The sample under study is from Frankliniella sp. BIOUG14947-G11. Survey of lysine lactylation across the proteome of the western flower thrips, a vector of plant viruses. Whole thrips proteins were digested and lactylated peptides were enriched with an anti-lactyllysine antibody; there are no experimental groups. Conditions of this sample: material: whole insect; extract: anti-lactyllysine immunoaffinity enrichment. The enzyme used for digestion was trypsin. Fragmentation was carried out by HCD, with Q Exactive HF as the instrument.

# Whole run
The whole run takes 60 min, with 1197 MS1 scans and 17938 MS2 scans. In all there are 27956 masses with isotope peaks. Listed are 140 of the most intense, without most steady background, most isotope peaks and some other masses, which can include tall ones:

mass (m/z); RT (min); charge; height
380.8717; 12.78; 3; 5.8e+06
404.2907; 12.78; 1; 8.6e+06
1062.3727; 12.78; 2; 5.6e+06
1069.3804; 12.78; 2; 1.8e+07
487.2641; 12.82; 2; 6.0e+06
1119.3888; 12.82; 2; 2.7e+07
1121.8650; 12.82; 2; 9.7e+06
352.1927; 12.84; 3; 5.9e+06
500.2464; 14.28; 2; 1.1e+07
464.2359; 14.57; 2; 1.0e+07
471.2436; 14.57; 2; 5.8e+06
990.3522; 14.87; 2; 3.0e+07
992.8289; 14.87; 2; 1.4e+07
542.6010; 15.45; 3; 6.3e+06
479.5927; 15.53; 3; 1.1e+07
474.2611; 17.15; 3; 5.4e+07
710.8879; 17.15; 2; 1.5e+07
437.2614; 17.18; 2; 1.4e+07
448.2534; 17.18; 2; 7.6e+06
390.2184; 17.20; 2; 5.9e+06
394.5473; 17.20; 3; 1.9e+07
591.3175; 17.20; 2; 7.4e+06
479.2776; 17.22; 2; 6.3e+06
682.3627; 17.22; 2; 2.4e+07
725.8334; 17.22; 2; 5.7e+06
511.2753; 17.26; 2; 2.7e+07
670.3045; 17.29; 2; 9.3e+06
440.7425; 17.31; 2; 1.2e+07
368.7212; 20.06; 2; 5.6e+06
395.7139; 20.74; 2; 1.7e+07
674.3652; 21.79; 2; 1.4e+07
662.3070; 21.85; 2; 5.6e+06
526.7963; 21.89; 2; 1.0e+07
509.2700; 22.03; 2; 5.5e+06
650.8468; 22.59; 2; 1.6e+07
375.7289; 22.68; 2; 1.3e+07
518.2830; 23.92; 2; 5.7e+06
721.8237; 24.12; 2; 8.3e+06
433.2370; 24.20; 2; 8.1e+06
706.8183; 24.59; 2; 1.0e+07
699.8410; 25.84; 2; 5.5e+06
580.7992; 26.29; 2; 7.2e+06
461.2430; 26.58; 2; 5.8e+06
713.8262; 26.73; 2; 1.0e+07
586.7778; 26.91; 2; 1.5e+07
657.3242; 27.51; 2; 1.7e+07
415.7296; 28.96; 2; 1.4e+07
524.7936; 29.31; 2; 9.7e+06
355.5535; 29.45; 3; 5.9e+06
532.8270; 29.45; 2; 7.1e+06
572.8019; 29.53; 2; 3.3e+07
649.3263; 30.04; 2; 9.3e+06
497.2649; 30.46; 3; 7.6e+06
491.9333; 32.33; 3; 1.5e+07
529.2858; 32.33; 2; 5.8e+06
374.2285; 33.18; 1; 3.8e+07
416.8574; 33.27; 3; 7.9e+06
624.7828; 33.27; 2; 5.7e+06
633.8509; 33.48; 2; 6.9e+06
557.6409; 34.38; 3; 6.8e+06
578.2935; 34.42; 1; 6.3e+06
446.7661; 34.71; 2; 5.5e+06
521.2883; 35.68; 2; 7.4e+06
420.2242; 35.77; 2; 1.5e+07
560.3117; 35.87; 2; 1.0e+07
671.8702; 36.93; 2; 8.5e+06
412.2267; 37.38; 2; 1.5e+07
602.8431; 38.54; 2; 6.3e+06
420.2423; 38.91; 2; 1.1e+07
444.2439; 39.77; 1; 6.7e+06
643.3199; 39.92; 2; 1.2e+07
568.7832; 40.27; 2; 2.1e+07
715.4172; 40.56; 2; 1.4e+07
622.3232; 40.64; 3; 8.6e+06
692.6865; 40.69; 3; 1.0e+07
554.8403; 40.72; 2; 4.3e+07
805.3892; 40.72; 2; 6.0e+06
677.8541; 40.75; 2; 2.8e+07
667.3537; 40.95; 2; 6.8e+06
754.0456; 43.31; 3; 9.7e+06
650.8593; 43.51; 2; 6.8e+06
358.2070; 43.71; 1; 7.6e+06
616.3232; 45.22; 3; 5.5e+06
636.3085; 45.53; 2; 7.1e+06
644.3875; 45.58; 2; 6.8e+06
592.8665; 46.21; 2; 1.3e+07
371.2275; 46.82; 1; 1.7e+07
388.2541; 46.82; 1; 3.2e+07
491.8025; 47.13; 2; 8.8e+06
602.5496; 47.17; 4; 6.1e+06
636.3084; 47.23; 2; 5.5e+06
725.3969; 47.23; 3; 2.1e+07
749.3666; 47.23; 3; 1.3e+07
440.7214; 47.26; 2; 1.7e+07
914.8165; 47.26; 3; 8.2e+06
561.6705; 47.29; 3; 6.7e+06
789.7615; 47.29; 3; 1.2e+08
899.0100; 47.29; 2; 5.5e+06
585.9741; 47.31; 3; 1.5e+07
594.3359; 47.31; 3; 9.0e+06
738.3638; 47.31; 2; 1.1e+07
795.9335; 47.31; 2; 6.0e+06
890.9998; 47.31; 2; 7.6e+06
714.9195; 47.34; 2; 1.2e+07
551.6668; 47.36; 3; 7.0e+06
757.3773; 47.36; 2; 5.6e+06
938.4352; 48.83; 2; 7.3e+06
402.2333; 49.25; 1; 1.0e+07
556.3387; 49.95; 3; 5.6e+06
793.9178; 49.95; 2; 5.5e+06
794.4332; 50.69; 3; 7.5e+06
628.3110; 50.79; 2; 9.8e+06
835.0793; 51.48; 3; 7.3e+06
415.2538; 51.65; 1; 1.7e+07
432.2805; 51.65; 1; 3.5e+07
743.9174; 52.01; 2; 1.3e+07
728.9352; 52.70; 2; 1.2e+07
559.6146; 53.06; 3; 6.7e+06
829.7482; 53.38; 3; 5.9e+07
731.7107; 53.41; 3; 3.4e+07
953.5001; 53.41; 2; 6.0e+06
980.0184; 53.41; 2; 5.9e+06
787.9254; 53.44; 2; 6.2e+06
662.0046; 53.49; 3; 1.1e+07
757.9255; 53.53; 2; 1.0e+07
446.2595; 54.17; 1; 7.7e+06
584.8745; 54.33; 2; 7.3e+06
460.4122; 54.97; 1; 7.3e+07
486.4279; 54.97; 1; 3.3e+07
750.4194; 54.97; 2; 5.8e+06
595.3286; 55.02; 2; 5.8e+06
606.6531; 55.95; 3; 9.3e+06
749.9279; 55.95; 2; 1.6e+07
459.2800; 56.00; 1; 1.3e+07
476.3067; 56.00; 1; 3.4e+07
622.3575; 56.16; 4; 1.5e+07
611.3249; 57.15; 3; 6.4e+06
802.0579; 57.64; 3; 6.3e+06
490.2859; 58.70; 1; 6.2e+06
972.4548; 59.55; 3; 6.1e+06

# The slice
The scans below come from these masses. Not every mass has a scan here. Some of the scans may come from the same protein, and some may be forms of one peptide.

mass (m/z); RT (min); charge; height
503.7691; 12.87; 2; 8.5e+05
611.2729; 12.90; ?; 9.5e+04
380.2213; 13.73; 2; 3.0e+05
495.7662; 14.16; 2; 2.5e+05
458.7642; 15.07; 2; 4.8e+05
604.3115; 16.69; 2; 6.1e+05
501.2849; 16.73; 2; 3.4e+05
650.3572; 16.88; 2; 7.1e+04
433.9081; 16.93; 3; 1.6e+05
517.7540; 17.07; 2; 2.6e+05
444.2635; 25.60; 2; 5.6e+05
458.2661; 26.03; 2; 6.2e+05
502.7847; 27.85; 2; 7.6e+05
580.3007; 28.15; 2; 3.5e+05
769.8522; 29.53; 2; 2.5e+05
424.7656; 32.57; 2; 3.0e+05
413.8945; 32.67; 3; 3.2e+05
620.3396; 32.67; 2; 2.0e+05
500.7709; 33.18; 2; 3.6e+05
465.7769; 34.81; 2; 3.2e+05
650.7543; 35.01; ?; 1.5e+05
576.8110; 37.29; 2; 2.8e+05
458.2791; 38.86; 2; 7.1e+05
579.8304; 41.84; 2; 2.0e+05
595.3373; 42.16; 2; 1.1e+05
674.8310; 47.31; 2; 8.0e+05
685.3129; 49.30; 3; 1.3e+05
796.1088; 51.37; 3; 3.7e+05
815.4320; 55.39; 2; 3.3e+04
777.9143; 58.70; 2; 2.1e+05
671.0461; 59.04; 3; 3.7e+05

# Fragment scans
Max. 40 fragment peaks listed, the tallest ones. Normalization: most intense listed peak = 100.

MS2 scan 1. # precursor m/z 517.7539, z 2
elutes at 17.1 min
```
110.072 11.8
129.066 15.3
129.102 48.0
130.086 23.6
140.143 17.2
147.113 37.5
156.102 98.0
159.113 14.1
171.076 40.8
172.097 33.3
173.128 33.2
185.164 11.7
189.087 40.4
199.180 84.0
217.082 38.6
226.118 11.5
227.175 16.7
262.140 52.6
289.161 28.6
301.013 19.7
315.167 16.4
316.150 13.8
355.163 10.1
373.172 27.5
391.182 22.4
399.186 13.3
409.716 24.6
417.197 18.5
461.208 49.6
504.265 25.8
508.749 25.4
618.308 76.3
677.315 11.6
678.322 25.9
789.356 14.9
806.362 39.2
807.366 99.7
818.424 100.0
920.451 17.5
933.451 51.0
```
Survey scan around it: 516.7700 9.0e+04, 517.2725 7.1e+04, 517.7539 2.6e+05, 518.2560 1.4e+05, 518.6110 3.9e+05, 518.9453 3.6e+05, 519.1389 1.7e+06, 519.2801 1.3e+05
ID: TDK(+72.02)NLEDK
Assignment confidence: 90%
Source protein: 2-oxoglutarate dehydrogenase complex component E1 (LOC113217677, A0A6J1TRZ1, Frankliniella occidentalis)
Peak labels: 147.113 (y1), 262.140 (y2), 391.182 (y3), 504.265 (y4), 618.308 (y5), 818.424 (y6), 409.716 (y6²⁺), 933.451 (y7), 217.082 (b2), 417.197 (b3), 129.102 (y1-H2O), 130.086 (y1-NH3), 373.172 (y3-H2O), 399.186 (b3-H2O), 189.087 (a2), 508.749 (prec-H2O²⁺), 315.167 (int(K(+72.02)N)), 316.150 (int(DK(+72.02)))

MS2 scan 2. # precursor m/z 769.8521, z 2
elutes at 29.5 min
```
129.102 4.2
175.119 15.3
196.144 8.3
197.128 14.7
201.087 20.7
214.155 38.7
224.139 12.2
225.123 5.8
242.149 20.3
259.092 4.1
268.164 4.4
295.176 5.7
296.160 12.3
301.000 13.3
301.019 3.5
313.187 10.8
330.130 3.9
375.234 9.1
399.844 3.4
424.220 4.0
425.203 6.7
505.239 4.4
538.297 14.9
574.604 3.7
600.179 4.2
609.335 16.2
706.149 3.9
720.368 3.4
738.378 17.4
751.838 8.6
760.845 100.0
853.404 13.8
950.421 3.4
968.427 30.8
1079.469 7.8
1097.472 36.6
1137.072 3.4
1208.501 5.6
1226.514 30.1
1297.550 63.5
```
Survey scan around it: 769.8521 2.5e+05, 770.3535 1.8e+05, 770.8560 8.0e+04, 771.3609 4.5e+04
ID: QLAEEDDEAYK(+72.02)R
Assignment confidence: 90%
Source protein: Large ribosomal subunit protein uL18 (LOC113209077, A0A6J1SS99, Frankliniella occidentalis)
Peak labels: 175.119 (y1), 375.234 (y2), 538.297 (y3), 609.335 (y4), 738.378 (y5), 853.404 (y6), 968.427 (y7), 1097.472 (y8), 1226.514 (y9), 1297.550 (y10), 242.149 (b2), 313.187 (b3), 720.368 (y5-H2O), 950.421 (y7-H2O), 1079.469 (y8-H2O), 1208.501 (y9-H2O), 224.139 (b2-H2O), 225.123 (b2-NH3), 295.176 (b3-H2O), 296.160 (b3-NH3), 424.220 (b4-H2O), 425.203 (b4-NH3), 214.155 (a2), 760.845 (prec-H2O²⁺), 201.087 (int(AE)), 259.092 (int(EE)), 330.130 (int(AEE))

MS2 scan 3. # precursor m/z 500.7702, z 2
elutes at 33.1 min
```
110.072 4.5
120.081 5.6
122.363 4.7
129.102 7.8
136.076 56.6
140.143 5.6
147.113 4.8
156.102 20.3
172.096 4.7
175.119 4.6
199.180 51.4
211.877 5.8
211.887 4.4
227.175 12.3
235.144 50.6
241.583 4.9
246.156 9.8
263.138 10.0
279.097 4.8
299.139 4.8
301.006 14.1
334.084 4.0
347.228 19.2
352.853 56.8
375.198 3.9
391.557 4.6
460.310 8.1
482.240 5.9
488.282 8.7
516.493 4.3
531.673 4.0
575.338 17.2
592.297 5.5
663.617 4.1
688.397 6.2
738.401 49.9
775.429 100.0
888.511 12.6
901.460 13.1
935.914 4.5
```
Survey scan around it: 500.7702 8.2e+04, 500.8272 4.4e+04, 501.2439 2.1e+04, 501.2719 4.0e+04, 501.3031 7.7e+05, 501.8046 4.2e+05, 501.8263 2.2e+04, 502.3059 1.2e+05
ID: VYYDIK(+72.02)K
Assignment confidence: 90%
Source protein: 2-oxoglutarate dehydrogenase complex component E1 (LOC113217677, A0A6J1TRZ1, Frankliniella occidentalis)
Peak labels: 147.113 (y1), 347.228 (y2), 460.310 (y3), 575.338 (y4), 738.401 (y5), 901.460 (y6), 263.138 (b2), 129.102 (y1-H2O), 235.144 (a2), 592.297 (int(YDIK(+72.02))), 136.076 (immonium Y)

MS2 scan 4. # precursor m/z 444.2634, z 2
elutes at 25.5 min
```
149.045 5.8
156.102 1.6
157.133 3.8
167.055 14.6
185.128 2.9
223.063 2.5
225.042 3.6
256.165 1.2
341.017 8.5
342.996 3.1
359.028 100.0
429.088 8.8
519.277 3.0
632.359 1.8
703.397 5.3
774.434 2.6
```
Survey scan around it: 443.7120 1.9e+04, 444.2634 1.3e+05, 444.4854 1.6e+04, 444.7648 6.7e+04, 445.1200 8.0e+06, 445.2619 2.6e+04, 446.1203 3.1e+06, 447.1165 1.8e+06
ID: LAALGK(+72.02)DK
Assignment confidence: 35%
Not ruled out: something unlisted, probability 65%
Source protein: 60S ribosomal protein L26 (LOC113210172, A0A6J1SWU6, Frankliniella occidentalis), if the peptide is right
Peak labels: 519.277 (y4), 632.359 (y5), 703.397 (y6), 774.434 (y7), 185.128 (b2), 256.165 (b3), 157.133 (a2)

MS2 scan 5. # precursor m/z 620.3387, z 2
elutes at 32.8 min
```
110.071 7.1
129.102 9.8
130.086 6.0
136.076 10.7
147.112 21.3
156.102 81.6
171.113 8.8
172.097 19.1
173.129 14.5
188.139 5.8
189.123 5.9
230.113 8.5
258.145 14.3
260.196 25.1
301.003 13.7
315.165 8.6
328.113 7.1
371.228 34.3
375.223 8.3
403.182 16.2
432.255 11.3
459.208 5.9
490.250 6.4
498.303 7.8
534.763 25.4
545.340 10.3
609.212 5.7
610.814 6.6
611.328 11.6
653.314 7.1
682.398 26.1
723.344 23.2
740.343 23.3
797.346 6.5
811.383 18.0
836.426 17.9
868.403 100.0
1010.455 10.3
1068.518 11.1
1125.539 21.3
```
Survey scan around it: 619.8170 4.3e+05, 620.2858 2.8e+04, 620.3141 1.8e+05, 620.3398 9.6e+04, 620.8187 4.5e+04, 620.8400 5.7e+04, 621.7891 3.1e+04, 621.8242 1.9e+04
ID: EDTLVHIGK(+72.02)R
Assignment confidence: 40%
Not ruled out: something unlisted, probability 60%
Source protein: 2-oxoglutarate dehydrogenase complex component E1 (LOC113217677, A0A6J1TRZ1, Frankliniella occidentalis), if the peptide is right
Peak labels: 432.255 (y3), 545.340 (y4), 682.398 (y5), 498.303 (y8²⁺), 459.208 (b4), 328.113 (b3-H2O), 611.328 (prec-H2O²⁺), 110.071 (immonium H)

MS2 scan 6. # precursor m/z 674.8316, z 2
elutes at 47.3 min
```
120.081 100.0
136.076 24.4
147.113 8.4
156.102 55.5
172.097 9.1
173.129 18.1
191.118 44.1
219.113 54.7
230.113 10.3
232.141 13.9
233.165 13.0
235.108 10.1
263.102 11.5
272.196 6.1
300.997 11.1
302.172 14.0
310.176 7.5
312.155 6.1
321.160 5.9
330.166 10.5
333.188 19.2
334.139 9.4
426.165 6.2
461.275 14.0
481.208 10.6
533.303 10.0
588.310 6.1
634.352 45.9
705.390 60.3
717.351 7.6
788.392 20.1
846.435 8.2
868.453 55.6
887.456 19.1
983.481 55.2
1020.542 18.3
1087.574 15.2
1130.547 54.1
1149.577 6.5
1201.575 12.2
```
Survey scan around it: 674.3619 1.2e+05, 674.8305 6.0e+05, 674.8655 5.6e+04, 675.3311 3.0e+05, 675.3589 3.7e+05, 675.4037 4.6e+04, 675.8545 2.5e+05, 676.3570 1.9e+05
ID: FAFDYATK(+72.02)TGR
Assignment confidence: 90%
Source protein: Isocitrate dehydrogenase [NAD] subunit, mitochondrial (LOC113203485, A0A6J1S5F6, Frankliniella occidentalis)
Peak labels: 232.141 (y2), 333.188 (y3), 533.303 (y4), 634.352 (y5), 705.390 (y6), 868.453 (y7), 983.481 (y8), 1130.547 (y9), 1201.575 (y10), 219.113 (b2), 481.208 (b4), 191.118 (a2), 235.108 (int(YA)), 263.102 (int(FD)), 302.172 (int(TK(+72.02))), 334.139 (int(AFD)), 426.165 (int(FDY)), 120.081 (immonium F), 136.076 (immonium Y)

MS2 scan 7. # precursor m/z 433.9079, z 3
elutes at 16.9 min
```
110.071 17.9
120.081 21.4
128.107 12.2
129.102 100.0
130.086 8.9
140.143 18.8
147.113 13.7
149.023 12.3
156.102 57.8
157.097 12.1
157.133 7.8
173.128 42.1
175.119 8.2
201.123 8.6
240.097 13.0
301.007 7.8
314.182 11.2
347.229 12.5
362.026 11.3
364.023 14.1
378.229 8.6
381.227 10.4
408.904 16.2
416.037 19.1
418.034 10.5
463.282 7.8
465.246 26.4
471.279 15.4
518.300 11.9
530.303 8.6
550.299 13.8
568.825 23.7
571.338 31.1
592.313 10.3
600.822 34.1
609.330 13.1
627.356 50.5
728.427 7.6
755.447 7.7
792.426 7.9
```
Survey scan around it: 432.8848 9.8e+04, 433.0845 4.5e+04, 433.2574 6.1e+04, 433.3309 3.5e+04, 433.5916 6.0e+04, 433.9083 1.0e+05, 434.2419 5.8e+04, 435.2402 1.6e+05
ID: VTAVHK(+72.02)ANIM(+15.99)K
Assignment confidence: 90%
Source protein: Isocitrate dehydrogenase [NAD] subunit, mitochondrial (LOC113203485, A0A6J1S5F6, Frankliniella occidentalis)
Peak labels: 147.113 (y1), 592.313 (y5), 792.426 (y6), 465.246 (y7²⁺), 550.299 (y9²⁺), 600.822 (y10²⁺), 201.123 (b2), 129.102 (y1-H2O), 130.086 (y1-NH3), 728.427 (y6-CH4SO), 518.300 (y9-CH4SO²⁺), 568.825 (y10-CH4SO²⁺), 173.128 (a2), 110.071 (immonium H)

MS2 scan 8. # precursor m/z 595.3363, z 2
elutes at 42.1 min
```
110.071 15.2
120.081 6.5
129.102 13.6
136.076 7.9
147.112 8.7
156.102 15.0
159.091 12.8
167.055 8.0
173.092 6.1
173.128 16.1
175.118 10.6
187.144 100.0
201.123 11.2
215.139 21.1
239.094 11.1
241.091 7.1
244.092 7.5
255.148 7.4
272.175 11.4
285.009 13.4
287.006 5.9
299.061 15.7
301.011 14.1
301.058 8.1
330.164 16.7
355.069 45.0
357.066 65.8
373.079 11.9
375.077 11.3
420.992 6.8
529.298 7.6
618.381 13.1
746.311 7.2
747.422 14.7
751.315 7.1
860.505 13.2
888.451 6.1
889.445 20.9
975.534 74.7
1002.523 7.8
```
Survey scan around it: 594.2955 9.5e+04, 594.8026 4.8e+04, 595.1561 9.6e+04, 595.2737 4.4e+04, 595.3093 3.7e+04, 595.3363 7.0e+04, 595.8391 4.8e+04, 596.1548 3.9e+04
ID: TIDLEGK(+72.02)TIK
Assignment confidence: 90%
Source protein: Ras-related protein Rab-1A (LOC113215643, A0A6J1TCU7, Frankliniella occidentalis)
Peak labels: 147.112 (y1), 618.381 (y5), 747.422 (y6), 860.505 (y7), 975.534 (y8), 215.139 (b2), 330.164 (b3), 129.102 (y1-H2O), 187.144 (a2)

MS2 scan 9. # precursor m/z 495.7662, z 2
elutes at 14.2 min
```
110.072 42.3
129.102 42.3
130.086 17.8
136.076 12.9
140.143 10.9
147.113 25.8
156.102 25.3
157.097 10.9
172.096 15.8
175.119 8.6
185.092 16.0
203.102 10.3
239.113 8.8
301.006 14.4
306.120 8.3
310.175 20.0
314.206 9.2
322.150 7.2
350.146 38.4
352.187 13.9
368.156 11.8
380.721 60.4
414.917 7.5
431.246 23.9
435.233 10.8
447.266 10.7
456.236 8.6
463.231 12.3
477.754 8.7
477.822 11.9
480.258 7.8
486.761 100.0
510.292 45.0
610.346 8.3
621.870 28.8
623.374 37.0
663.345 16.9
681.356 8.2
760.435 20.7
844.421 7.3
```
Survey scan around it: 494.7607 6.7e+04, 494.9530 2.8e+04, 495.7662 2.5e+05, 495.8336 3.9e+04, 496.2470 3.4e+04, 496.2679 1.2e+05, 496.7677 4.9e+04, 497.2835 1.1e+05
ID: ETHIK(+72.02)YK
Assignment confidence: 90%
Source protein: 2-oxoglutarate dehydrogenase complex component E1 (LOC113217677, A0A6J1TRZ1, Frankliniella occidentalis)
Peak labels: 147.113 (y1), 310.175 (y2), 510.292 (y3), 623.374 (y4), 760.435 (y5), 380.721 (y5²⁺), 431.246 (y6²⁺), 368.156 (b3), 681.356 (b5), 844.421 (b6), 129.102 (y1-H2O), 130.086 (y1-NH3), 350.146 (b3-H2O), 463.231 (b4-H2O), 663.345 (b5-H2O), 203.102 (a2), 486.761 (prec-H2O²⁺), 239.113 (int(TH)), 314.206 (int(IK(+72.02))), 110.072 (immonium H), 136.076 (immonium Y)

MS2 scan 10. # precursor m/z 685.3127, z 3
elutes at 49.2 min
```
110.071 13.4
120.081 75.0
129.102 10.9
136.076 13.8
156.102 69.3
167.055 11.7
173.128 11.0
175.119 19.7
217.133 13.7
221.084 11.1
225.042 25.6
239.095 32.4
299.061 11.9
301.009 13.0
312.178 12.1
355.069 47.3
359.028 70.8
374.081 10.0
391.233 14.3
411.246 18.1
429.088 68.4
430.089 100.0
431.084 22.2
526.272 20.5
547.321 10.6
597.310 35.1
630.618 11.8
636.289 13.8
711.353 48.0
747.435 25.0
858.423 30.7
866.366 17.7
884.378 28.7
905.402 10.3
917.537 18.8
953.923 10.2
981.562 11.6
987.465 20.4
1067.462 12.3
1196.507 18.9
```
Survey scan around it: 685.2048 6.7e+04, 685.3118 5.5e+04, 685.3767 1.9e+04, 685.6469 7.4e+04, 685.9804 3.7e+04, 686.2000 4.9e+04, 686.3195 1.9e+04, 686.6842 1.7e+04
ID: FPGFDSESK(+72.02)EFNADVHR
Assignment confidence: 85%
Not ruled out: something unlisted, probability 15%
Source protein: Large ribosomal subunit protein uL18 (LOC113209077, A0A6J1SS99, Frankliniella occidentalis)
Peak labels: 175.119 (y1), 312.178 (y2), 411.246 (y3), 526.272 (y4), 597.310 (y5), 711.353 (y6), 858.423 (y7), 987.465 (y8), 905.402 (y15²⁺), 953.923 (y16²⁺), 636.289 (y16³⁺), 1067.462 (b9), 1196.507 (b10), 217.133 (a2), 110.071 (immonium H), 120.081 (immonium F)

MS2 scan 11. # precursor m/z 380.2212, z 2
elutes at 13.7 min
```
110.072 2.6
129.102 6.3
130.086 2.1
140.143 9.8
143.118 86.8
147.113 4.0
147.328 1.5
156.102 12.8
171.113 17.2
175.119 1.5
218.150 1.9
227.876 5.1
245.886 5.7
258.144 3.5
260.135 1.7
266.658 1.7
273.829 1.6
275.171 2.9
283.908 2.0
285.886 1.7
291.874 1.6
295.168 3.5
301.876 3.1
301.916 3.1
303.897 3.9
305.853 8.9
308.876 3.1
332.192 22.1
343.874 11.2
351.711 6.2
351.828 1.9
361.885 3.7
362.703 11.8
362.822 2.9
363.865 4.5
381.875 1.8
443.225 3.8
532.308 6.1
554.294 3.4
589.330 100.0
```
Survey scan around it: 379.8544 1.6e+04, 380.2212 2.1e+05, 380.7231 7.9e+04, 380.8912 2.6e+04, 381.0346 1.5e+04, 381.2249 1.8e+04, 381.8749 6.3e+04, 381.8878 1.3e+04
ID: GLGK(+72.02)GGAK
Assignment confidence: 75%
Not ruled out: something unlisted, probability 25%
Source protein: Histone H4 (LOC127751549, A0A9C6XU46, Frankliniella occidentalis), if the peptide is right
Peak labels: 147.113 (y1), 218.150 (y2), 275.171 (y3), 332.192 (y4), 532.308 (y5), 266.658 (y5²⁺), 589.330 (y6), 295.168 (y6²⁺), 351.711 (y7²⁺), 171.113 (b2), 129.102 (y1-H2O), 130.086 (y1-NH3), 258.144 (y3-NH3), 143.118 (a2)

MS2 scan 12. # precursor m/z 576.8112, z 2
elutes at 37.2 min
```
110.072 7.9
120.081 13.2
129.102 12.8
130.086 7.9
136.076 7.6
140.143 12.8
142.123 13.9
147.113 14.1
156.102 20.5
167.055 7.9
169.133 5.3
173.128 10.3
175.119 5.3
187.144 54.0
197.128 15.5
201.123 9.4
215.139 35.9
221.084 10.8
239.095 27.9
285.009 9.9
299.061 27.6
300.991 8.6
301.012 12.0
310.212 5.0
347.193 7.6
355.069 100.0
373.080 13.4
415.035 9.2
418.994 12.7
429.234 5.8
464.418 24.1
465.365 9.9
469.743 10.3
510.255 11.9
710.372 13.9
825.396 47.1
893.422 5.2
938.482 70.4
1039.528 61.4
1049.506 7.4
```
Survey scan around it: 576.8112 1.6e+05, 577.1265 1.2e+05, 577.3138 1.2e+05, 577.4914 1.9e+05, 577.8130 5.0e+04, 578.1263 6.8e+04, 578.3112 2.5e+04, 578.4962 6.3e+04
ID: ITLDK(+72.02)YAEK
Assignment confidence: 90%
Source protein: 2-oxoglutarate dehydrogenase complex component E1 (LOC113217677, A0A6J1TRZ1, Frankliniella occidentalis)
Peak labels: 147.113 (y1), 347.193 (y3), 510.255 (y4), 710.372 (y5), 825.396 (y6), 938.482 (y7), 469.743 (y7²⁺), 1039.528 (y8), 215.139 (b2), 129.102 (y1-H2O), 130.086 (y1-NH3), 197.128 (b2-H2O), 310.212 (b3-H2O), 187.144 (a2), 429.234 (int(LDK(+72.02))), 136.076 (immonium Y)

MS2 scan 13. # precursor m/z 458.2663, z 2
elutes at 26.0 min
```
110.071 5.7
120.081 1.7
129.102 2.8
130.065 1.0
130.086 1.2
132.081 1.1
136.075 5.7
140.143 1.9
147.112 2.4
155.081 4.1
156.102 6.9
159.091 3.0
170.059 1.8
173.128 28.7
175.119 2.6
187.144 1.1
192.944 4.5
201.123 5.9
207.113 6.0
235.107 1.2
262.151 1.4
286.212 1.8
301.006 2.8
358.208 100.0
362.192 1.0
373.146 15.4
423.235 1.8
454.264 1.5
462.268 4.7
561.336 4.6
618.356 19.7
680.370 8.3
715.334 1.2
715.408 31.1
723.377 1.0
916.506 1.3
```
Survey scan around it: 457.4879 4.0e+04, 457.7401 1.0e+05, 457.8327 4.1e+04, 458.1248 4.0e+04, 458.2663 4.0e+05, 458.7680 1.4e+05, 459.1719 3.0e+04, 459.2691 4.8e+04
ID: SLPGVK(+72.02)SR
Assignment confidence: 90%
Source protein: Isocitrate dehydrogenase [NAD] subunit, mitochondrial (LOC113203485, A0A6J1S5F6, Frankliniella occidentalis)
Peak labels: 175.119 (y1), 262.151 (y2), 462.268 (y3), 561.336 (y4), 618.356 (y5), 715.408 (y6), 358.208 (y6²⁺), 201.123 (b2), 454.264 (b5), 173.128 (a2), 155.081 (int(PG))

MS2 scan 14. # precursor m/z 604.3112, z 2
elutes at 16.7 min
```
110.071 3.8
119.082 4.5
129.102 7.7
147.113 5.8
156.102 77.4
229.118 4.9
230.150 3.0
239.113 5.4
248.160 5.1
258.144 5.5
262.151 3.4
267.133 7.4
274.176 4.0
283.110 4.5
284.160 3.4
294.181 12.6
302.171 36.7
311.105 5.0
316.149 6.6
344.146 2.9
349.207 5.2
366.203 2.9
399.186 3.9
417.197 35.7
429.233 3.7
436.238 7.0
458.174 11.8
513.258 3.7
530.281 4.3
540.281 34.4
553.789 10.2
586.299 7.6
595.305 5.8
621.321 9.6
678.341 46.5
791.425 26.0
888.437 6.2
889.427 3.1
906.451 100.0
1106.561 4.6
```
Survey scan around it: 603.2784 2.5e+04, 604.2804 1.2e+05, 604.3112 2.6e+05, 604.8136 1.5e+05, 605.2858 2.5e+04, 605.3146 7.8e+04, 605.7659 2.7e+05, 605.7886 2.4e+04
ID: TK(+72.02)DLGGQSTTK
Assignment confidence: 90%
Source protein: Isocitrate dehydrogenase [NAD] subunit, mitochondrial (LOC113203485, A0A6J1S5F6, Frankliniella occidentalis)
Peak labels: 147.113 (y1), 248.160 (y2), 349.207 (y3), 436.238 (y4), 621.321 (y6), 678.341 (y7), 791.425 (y8), 906.451 (y9), 1106.561 (y10), 553.789 (y10²⁺), 302.171 (b2), 417.197 (b3), 530.281 (b4), 129.102 (y1-H2O), 230.150 (y2-H2O), 888.437 (y9-H2O), 889.427 (y9-NH3), 284.160 (b2-H2O), 399.186 (b3-H2O), 513.258 (b4-NH3), 274.176 (a2), 595.305 (prec-H2O²⁺), 229.118 (int(DL)), 316.149 (int(K(+72.02)D)), 429.233 (int(K(+72.02)DL))

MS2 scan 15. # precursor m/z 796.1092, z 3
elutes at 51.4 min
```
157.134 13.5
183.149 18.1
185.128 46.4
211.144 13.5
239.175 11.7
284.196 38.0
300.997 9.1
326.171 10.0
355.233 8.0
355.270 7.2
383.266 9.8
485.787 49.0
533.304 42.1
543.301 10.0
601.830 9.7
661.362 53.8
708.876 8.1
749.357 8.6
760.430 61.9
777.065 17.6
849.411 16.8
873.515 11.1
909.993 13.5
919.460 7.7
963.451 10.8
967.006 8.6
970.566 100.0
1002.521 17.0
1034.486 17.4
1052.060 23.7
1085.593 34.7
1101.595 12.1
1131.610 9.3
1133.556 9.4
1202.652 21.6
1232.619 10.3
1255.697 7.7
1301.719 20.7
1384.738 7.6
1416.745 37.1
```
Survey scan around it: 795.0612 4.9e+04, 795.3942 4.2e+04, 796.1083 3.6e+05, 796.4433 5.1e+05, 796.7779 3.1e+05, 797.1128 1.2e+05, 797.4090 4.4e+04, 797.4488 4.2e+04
ID: LAVVANPSHLEAVDPIVQGK(+72.02)TR
Assignment confidence: 90%
Source protein: 2-oxoglutarate dehydrogenase complex component E1 (LOC113217677, A0A6J1TRZ1, Frankliniella occidentalis)
Peak labels: 533.304 (y4), 661.362 (y5), 760.430 (y6), 873.515 (y7), 970.566 (y8), 485.787 (y8²⁺), 1085.593 (y9), 543.301 (y9²⁺), 1255.697 (y11), 1384.738 (y12), 909.993 (y16²⁺), 967.006 (y17²⁺), 1002.521 (y18²⁺), 1052.060 (y19²⁺), 1101.595 (y20²⁺), 185.128 (b2), 284.196 (b3), 383.266 (b4), 1131.610 (b11), 1202.652 (b12), 601.830 (b12²⁺), 1301.719 (b13), 1416.745 (b14), 708.876 (b14²⁺), 157.134 (a2), 355.270 (a4), 183.149 (int(PI-CO)), 211.144 (int(PI)), 326.171 (int(DPI))

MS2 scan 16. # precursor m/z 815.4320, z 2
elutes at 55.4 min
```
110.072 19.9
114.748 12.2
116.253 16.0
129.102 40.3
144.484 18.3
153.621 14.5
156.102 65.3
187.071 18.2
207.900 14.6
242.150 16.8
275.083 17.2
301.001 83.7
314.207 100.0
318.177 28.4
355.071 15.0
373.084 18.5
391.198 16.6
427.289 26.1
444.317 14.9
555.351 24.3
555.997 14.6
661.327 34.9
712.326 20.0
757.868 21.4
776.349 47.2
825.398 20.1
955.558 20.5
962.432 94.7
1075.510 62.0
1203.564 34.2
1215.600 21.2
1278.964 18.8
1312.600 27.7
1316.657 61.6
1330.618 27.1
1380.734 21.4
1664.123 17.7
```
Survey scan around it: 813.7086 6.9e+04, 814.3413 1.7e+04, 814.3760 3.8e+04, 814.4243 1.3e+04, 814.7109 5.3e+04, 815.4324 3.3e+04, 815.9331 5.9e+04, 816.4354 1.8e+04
ID: IK(+72.02)LQIWDTAGQER
Assignment confidence: 90%
Source protein: Ras-related protein Rab-1A (LOC113215643, A0A6J1TCU7, Frankliniella occidentalis)
Peak labels: 661.327 (y6), 776.349 (y7), 962.432 (y8), 1075.510 (y9), 1203.564 (y10), 1316.657 (y11), 314.207 (b2), 427.289 (b3), 555.351 (b4), 242.150 (int(LQ))

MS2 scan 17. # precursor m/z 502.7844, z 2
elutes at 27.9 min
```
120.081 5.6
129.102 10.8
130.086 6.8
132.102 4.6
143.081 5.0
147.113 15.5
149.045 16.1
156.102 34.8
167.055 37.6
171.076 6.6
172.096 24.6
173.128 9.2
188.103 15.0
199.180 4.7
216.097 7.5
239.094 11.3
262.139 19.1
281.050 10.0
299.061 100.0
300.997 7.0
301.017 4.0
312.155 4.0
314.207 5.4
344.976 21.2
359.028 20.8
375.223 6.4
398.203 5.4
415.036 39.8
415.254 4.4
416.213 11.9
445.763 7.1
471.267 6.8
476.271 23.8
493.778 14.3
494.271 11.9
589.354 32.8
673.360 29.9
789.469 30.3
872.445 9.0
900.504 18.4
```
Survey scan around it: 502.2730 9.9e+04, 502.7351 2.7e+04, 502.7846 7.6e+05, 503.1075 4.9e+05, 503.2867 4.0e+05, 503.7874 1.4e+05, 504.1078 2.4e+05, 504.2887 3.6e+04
ID: NTK(+72.02)ITLDK
Assignment confidence: 90%
Source protein: 2-oxoglutarate dehydrogenase complex component E1 (LOC113217677, A0A6J1TRZ1, Frankliniella occidentalis)
Peak labels: 147.113 (y1), 262.139 (y2), 375.223 (y3), 476.271 (y4), 589.354 (y5), 789.469 (y6), 445.763 (y7²⁺), 216.097 (b2), 416.213 (b3), 129.102 (y1-H2O), 130.086 (y1-NH3), 398.203 (b3-H2O), 188.103 (a2), 493.778 (prec-H2O²⁺), 494.271 (prec-NH3²⁺), 415.254 (int(TK(+72.02)I))

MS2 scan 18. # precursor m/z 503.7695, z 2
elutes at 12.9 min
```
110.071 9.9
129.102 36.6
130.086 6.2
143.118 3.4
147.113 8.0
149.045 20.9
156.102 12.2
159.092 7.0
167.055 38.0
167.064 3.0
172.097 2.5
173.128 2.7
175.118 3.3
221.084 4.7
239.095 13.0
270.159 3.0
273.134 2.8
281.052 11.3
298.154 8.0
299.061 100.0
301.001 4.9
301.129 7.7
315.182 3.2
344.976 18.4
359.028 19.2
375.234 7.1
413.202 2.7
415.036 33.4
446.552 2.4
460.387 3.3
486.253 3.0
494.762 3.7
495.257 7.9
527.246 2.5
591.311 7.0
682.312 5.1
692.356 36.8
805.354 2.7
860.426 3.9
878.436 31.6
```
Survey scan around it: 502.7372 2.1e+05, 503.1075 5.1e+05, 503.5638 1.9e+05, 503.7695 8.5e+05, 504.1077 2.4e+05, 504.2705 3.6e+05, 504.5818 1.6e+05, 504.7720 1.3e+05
ID: KWTSEK(+72.02)R
Assignment confidence: 90%
Source protein: 2-oxoglutarate dehydrogenase complex component E1 (LOC113217677, A0A6J1TRZ1, Frankliniella occidentalis)
Peak labels: 175.118 (y1), 375.234 (y2), 591.311 (y4), 692.356 (y5), 878.436 (y6), 315.182 (b2), 860.426 (y6-H2O), 298.154 (b2-NH3), 494.762 (prec-H2O²⁺), 495.257 (prec-NH3²⁺), 159.092 (immonium W)

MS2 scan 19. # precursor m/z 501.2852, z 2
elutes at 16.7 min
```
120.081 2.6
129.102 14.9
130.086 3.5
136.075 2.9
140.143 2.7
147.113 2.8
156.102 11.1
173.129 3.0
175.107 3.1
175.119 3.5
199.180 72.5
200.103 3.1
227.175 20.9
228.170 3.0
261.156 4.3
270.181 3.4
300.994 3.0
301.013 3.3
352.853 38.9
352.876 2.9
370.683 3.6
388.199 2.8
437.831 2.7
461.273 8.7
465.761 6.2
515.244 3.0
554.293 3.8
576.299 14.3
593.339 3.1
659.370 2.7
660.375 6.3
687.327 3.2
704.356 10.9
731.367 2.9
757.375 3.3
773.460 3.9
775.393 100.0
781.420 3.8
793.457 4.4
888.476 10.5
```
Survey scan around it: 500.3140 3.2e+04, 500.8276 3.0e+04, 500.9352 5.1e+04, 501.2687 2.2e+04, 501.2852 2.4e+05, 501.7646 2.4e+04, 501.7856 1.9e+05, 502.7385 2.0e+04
ID: LIAQDK(+72.02)NK
Assignment confidence: 90%
Source protein: Large ribosomal subunit protein uL18 (LOC113209077, A0A6J1SS99, Frankliniella occidentalis)
Peak labels: 147.113 (y1), 261.156 (y2), 461.273 (y3), 576.299 (y4), 704.356 (y5), 775.393 (y6), 388.199 (y6²⁺), 888.476 (y7), 227.175 (b2), 129.102 (y1-H2O), 130.086 (y1-NH3), 687.327 (y5-NH3), 199.180 (a2), 200.103 (int(AQ)), 515.244 (int(AQDK(+72.02)))

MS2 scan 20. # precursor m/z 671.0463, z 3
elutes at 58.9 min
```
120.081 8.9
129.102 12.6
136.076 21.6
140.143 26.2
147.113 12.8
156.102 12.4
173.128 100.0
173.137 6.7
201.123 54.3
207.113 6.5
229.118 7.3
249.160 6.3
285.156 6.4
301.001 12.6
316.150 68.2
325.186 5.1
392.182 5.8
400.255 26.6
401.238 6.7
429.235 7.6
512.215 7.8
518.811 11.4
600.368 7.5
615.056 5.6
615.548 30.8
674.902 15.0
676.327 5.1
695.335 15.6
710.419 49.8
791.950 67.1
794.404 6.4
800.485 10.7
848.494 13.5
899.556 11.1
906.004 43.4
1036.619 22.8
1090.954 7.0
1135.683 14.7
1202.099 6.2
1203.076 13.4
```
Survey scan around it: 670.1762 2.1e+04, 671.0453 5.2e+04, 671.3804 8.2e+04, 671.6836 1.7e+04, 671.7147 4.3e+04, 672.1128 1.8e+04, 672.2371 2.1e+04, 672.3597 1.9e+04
ID: SLDLYANVVHVK(+72.02)SLPGVK
Assignment confidence: 90%
Source protein: Isocitrate dehydrogenase [NAD] subunit, mitochondrial (LOC113203485, A0A6J1S5F6, Frankliniella occidentalis)
Peak labels: 147.113 (y1), 400.255 (y4), 600.368 (y6), 800.485 (y7), 899.556 (y8), 1036.619 (y9), 518.811 (y9²⁺), 1135.683 (y10), 674.902 (y12²⁺), 710.419 (y13²⁺), 791.950 (y14²⁺), 848.494 (y15²⁺), 906.004 (y16²⁺), 201.123 (b2), 316.150 (b3), 429.235 (b4), 129.102 (y1-H2O), 173.128 (a2), 401.238 (a4), 229.118 (int(LD)), 285.156 (int(ANV)), 392.182 (int(DLY)), 136.076 (immonium Y)

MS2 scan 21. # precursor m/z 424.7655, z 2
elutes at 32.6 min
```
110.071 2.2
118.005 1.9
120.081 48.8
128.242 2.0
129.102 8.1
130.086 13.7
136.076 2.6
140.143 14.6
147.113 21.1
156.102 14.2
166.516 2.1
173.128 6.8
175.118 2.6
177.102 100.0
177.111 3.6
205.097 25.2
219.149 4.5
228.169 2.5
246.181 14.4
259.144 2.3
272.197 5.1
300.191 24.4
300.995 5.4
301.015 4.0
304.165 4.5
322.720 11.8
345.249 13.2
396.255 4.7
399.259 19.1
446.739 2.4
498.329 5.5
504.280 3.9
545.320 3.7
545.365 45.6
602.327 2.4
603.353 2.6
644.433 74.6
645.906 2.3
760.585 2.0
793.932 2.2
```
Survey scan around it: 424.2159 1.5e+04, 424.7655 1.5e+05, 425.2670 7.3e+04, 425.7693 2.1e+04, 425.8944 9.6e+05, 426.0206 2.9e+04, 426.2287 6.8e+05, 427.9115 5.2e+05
ID: GFVK(+72.02)VVK
Assignment confidence: 90%
Source protein: Large ribosomal subunit protein uL18 (LOC113209077, A0A6J1SS99, Frankliniella occidentalis)
Peak labels: 147.113 (y1), 246.181 (y2), 345.249 (y3), 545.365 (y4), 644.433 (y5), 322.720 (y5²⁺), 396.255 (y6²⁺), 205.097 (b2), 304.165 (b3), 504.280 (b4), 603.353 (b5), 129.102 (y1-H2O), 130.086 (y1-NH3), 228.169 (y2-H2O), 177.102 (a2), 272.197 (int(VK(+72.02)-CO)), 300.191 (int(VK(+72.02))), 399.259 (int(VK(+72.02)V)), 498.329 (int(VK(+72.02)VV)), 120.081 (immonium F)

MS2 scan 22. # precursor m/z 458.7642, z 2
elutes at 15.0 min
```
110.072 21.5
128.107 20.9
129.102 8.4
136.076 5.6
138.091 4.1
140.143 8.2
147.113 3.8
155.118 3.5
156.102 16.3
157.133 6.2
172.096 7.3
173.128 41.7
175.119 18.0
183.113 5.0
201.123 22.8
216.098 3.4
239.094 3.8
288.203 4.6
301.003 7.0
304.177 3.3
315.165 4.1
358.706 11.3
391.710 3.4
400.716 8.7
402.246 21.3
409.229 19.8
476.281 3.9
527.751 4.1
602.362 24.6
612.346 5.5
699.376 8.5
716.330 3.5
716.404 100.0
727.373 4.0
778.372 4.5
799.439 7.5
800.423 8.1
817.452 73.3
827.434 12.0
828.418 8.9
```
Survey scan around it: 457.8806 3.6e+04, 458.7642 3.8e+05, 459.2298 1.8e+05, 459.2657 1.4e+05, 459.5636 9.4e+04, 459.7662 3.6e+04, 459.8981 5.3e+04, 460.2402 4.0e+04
ID: VTNK(+72.02)NIR
Assignment confidence: 90%
Source protein: 2-oxoglutarate dehydrogenase complex component E1 (LOC113217677, A0A6J1TRZ1, Frankliniella occidentalis)
Peak labels: 175.119 (y1), 288.203 (y2), 402.246 (y3), 602.362 (y4), 716.404 (y5), 358.706 (y5²⁺), 817.452 (y6), 409.229 (y6²⁺), 201.123 (b2), 315.165 (b3), 699.376 (y5-NH3), 799.439 (y6-H2O), 800.423 (y6-NH3), 400.716 (y6-NH3²⁺), 183.113 (b2-H2O), 173.128 (a2), 216.098 (int(TN))

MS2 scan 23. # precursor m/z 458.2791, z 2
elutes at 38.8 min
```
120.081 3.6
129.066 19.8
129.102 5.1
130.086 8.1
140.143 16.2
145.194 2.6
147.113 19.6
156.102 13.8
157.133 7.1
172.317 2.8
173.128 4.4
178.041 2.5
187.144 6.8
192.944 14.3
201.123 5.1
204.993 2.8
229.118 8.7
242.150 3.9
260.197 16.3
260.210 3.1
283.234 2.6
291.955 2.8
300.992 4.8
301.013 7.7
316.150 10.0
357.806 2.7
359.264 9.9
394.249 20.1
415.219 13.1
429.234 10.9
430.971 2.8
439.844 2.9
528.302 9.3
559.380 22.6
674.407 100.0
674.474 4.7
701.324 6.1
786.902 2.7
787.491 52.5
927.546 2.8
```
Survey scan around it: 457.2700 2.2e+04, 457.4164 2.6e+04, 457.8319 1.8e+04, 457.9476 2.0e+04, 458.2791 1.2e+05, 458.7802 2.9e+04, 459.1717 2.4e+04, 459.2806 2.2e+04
ID: GAIDK(+72.02)VLK
Assignment confidence: 90%
Source protein: Isocitrate dehydrogenase [NAD] subunit, mitochondrial (LOC113203485, A0A6J1S5F6, Frankliniella occidentalis)
Peak labels: 147.113 (y1), 260.197 (y2), 359.264 (y3), 559.380 (y4), 674.407 (y5), 787.491 (y6), 394.249 (y6²⁺), 129.066 (b2), 242.150 (b3), 129.102 (y1-H2O), 130.086 (y1-NH3), 201.123 (int(ID-CO)), 229.118 (int(ID)), 316.150 (int(DK(+72.02))), 415.219 (int(DK(+72.02)V)), 429.234 (int(IDK(+72.02))), 528.302 (int(IDK(+72.02)V))

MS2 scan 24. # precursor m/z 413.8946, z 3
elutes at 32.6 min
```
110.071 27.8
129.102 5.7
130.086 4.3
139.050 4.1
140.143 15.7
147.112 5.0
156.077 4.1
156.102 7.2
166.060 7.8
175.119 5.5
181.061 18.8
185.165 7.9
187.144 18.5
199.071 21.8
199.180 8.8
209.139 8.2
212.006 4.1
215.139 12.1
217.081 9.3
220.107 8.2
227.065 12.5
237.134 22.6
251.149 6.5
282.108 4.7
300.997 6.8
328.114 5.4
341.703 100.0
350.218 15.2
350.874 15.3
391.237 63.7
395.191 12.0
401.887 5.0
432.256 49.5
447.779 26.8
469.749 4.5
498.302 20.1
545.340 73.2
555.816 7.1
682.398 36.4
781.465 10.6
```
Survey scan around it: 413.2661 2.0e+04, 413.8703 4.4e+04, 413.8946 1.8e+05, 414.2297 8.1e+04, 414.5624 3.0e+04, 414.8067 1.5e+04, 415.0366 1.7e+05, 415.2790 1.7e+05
ID: EDTLVHIGK(+72.02)R
Assignment confidence: 85%
Not ruled out: something unlisted, probability 15%
Source protein: 2-oxoglutarate dehydrogenase complex component E1 (LOC113217677, A0A6J1TRZ1, Frankliniella occidentalis)
Peak labels: 175.119 (y1), 432.256 (y3), 545.340 (y4), 682.398 (y5), 341.703 (y5²⁺), 781.465 (y6), 391.237 (y6²⁺), 447.779 (y7²⁺), 498.302 (y8²⁺), 555.816 (y9²⁺), 227.065 (b2-H2O), 328.114 (b3-H2O), 217.081 (a2), 187.144 (int(TL-CO)), 209.139 (int(VH-CO)), 215.139 (int(TL)), 237.134 (int(VH)), 251.149 (int(HI)), 350.218 (int(LVH)), 110.071 (immonium H)

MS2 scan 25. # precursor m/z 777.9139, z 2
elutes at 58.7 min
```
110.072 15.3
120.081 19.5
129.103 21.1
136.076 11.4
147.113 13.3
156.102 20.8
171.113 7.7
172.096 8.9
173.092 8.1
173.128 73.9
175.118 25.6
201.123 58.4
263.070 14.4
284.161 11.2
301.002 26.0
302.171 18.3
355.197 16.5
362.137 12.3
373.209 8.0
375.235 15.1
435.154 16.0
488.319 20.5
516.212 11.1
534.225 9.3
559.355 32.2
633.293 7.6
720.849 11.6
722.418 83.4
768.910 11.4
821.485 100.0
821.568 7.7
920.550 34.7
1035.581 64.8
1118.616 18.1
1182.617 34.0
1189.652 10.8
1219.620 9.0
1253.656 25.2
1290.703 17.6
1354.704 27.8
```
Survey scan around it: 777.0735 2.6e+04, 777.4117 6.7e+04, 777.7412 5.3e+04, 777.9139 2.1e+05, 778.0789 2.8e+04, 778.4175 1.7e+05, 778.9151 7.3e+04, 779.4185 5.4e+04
ID: TVTAM(+15.99)DVVYALK(+72.02)R
Assignment confidence: 90%
Source protein: Histone H4 (LOC127751549, A0A9C6XU46, Frankliniella occidentalis)
Peak labels: 175.118 (y1), 375.235 (y2), 488.319 (y3), 559.355 (y4), 722.418 (y5), 821.485 (y6), 920.550 (y7), 1035.581 (y8), 1182.617 (y9), 1253.656 (y10), 1354.704 (y11), 201.123 (b2), 302.171 (b3), 373.209 (b4), 1118.616 (y9-CH4SO), 1189.652 (y10-CH4SO), 1290.703 (y11-CH4SO), 284.161 (b3-H2O), 355.197 (b4-H2O), 173.128 (a2), 768.910 (prec-H2O²⁺), 173.092 (int(TA)), 263.070 (int(M(+15.99)D)), 362.137 (int(M(+15.99)DV)), 435.154 (int(TAM(+15.99)D)), 136.076 (immonium Y)

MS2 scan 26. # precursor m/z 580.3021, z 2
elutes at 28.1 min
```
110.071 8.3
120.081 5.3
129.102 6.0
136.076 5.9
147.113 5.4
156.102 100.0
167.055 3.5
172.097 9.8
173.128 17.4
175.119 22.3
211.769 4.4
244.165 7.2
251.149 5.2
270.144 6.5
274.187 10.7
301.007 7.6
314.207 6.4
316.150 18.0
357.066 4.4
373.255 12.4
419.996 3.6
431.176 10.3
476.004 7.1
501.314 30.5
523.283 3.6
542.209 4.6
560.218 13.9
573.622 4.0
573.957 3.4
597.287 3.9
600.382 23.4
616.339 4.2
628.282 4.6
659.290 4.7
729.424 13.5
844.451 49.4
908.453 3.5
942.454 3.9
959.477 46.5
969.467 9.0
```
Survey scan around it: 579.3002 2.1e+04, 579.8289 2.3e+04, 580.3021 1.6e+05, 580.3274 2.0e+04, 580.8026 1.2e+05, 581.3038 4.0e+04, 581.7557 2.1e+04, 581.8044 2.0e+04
ID: K(+72.02)DDEVQVVR
Assignment confidence: 90%
Source protein: 60S ribosomal protein L26 (LOC113210172, A0A6J1SWU6, Frankliniella occidentalis)
Peak labels: 175.119 (y1), 274.187 (y2), 373.255 (y3), 501.314 (y4), 600.382 (y5), 729.424 (y6), 844.451 (y7), 959.477 (y8), 316.150 (b2), 431.176 (b3), 560.218 (b4), 659.290 (b5), 942.454 (y8-NH3), 542.209 (b4-H2O), 173.128 (a1)

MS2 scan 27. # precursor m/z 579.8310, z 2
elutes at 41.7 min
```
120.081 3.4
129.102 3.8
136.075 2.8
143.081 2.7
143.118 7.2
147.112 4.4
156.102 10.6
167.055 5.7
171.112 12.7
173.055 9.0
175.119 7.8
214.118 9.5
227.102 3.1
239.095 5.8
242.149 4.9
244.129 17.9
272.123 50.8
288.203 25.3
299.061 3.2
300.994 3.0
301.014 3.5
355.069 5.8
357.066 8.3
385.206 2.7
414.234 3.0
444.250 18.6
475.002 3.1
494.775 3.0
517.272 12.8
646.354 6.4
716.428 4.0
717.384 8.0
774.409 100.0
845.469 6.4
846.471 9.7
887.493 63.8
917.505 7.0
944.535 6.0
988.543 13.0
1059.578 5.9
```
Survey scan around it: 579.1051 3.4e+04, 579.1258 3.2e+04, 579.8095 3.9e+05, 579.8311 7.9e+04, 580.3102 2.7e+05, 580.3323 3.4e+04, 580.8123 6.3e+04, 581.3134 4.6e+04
ID: VAAAK(+72.02)AEWLK
Assignment confidence: 90%
Source protein: Large ribosomal subunit protein uL18 (LOC113209077, A0A6J1SS99, Frankliniella occidentalis)
Peak labels: 147.112 (y1), 646.354 (y5), 846.471 (y6), 917.505 (y7), 988.543 (y8), 494.775 (y8²⁺), 1059.578 (y9), 171.112 (b2), 242.149 (b3), 129.102 (y1-H2O), 143.118 (a2)

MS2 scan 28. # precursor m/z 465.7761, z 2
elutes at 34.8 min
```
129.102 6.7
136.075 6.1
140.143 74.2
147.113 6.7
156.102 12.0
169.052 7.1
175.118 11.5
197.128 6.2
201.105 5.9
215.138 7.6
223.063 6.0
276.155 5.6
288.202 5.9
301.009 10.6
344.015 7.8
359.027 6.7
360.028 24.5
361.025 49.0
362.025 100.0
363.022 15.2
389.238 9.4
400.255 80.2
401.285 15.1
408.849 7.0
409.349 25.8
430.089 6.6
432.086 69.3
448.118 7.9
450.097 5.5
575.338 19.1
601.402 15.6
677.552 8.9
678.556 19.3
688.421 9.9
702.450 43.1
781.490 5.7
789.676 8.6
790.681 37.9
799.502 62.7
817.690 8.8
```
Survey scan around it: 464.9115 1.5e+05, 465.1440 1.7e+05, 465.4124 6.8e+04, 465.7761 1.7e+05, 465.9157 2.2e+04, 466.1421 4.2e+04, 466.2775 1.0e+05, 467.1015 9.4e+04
ID: MPTK(+72.02)ILR
Assignment confidence: 90%
Source protein: Small ribosomal subunit protein uS10 (LOC113206564, A0A6J1SIR5, Frankliniella occidentalis)
Peak labels: 175.118 (y1), 288.202 (y2), 401.285 (y3), 601.402 (y4), 702.450 (y5), 799.502 (y6), 400.255 (y6²⁺), 781.490 (y6-H2O), 201.105 (a2)

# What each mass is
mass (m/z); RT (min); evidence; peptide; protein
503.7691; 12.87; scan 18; KWTSEK(+72.02)R; 2-oxoglutarate dehydrogenase complex component E1 (A0A6J1TRZ1)
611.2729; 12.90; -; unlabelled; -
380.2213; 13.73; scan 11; GLGK(+72.02)GGAK (uncertain); Histone H4 (A0A9C6XU46), if the peptide is right
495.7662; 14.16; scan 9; ETHIK(+72.02)YK; 2-oxoglutarate dehydrogenase complex component E1 (A0A6J1TRZ1)
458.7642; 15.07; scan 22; VTNK(+72.02)NIR; 2-oxoglutarate dehydrogenase complex component E1 (A0A6J1TRZ1)
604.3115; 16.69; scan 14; TK(+72.02)DLGGQSTTK; Isocitrate dehydrogenase [NAD] subunit, mitochondrial (A0A6J1S5F6)
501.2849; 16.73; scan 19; LIAQDK(+72.02)NK; Large ribosomal subunit protein uL18 (A0A6J1SS99)
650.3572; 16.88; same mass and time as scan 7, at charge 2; VTAVHK(+72.02)ANIM(+15.99)K; Isocitrate dehydrogenase [NAD] subunit, mitochondrial (A0A6J1S5F6)
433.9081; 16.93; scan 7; VTAVHK(+72.02)ANIM(+15.99)K; Isocitrate dehydrogenase [NAD] subunit, mitochondrial (A0A6J1S5F6)
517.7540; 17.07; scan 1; TDK(+72.02)NLEDK; 2-oxoglutarate dehydrogenase complex component E1 (A0A6J1TRZ1)
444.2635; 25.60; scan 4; LAALGK(+72.02)DK (only a guess); 60S ribosomal protein L26 (A0A6J1SWU6), if the peptide is right
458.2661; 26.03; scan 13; SLPGVK(+72.02)SR; Isocitrate dehydrogenase [NAD] subunit, mitochondrial (A0A6J1S5F6)
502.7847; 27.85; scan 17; NTK(+72.02)ITLDK; 2-oxoglutarate dehydrogenase complex component E1 (A0A6J1TRZ1)
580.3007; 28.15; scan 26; K(+72.02)DDEVQVVR; 60S ribosomal protein L26 (A0A6J1SWU6)
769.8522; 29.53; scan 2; QLAEEDDEAYK(+72.02)R; Large ribosomal subunit protein uL18 (A0A6J1SS99)
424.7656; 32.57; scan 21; GFVK(+72.02)VVK; Large ribosomal subunit protein uL18 (A0A6J1SS99)
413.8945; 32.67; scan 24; EDTLVHIGK(+72.02)R; 2-oxoglutarate dehydrogenase complex component E1 (A0A6J1TRZ1)
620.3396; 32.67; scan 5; EDTLVHIGK(+72.02)R (only a guess); 2-oxoglutarate dehydrogenase complex component E1 (A0A6J1TRZ1), if the peptide is right
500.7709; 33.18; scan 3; VYYDIK(+72.02)K; 2-oxoglutarate dehydrogenase complex component E1 (A0A6J1TRZ1)
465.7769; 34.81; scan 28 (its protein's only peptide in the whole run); MPTK(+72.02)ILR; Small ribosomal subunit protein uS10 (A0A6J1SIR5) (rests on one peptide)
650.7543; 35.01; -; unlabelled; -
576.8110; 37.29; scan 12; ITLDK(+72.02)YAEK; 2-oxoglutarate dehydrogenase complex component E1 (A0A6J1TRZ1)
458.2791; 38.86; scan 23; GAIDK(+72.02)VLK; Isocitrate dehydrogenase [NAD] subunit, mitochondrial (A0A6J1S5F6)
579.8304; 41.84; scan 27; VAAAK(+72.02)AEWLK; Large ribosomal subunit protein uL18 (A0A6J1SS99)
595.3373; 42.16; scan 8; TIDLEGK(+72.02)TIK; Ras-related protein Rab-1A (A0A6J1TCU7)
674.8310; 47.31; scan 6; FAFDYATK(+72.02)TGR; Isocitrate dehydrogenase [NAD] subunit, mitochondrial (A0A6J1S5F6)
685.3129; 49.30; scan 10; FPGFDSESK(+72.02)EFNADVHR; Large ribosomal subunit protein uL18 (A0A6J1SS99)
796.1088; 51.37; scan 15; LAVVANPSHLEAVDPIVQGK(+72.02)TR; 2-oxoglutarate dehydrogenase complex component E1 (A0A6J1TRZ1)
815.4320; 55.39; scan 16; IK(+72.02)LQIWDTAGQER; Ras-related protein Rab-1A (A0A6J1TCU7)
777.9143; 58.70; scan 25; TVTAM(+15.99)DVVYALK(+72.02)R; Histone H4 (A0A9C6XU46)
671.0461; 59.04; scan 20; SLDLYANVVHVK(+72.02)SLPGVK; Isocitrate dehydrogenase [NAD] subunit, mitochondrial (A0A6J1S5F6)

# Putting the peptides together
- Scans 1, 3, 9, 12, 15, 17, 18, 22 and 24: 9 peptides of 2-oxoglutarate dehydrogenase complex component E1 (LOC113217677, A0A6J1TRZ1, Frankliniella occidentalis). These scans cover residues 281-287, 370-398, 541-552, 585-591, 617-626, 915-921 and 924-931 of its 1083 residues. Scan 5 may belong here too.
- Scans 2, 10, 19, 21 and 27: 5 peptides of Large ribosomal subunit protein uL18 (LOC113209077, A0A6J1SS99, Frankliniella occidentalis). These scans cover residues 2-8, 36-43, 180-196, 210-221 and 280-289 of its 297 residues.
- Scans 6, 7, 13, 14, 20 and 23: 6 peptides of Isocitrate dehydrogenase [NAD] subunit, mitochondrial (LOC113203485, A0A6J1S5F6, Frankliniella occidentalis). These scans cover residues 136-155, 201-211, 214-224, 348-355 and 361-371 of its 382 residues.
- Scans 8 and 16: 2 peptides of Ras-related protein Rab-1A (LOC113215643, A0A6J1TCU7, Frankliniella occidentalis). These scans cover residues 49-69 of its 202 residues.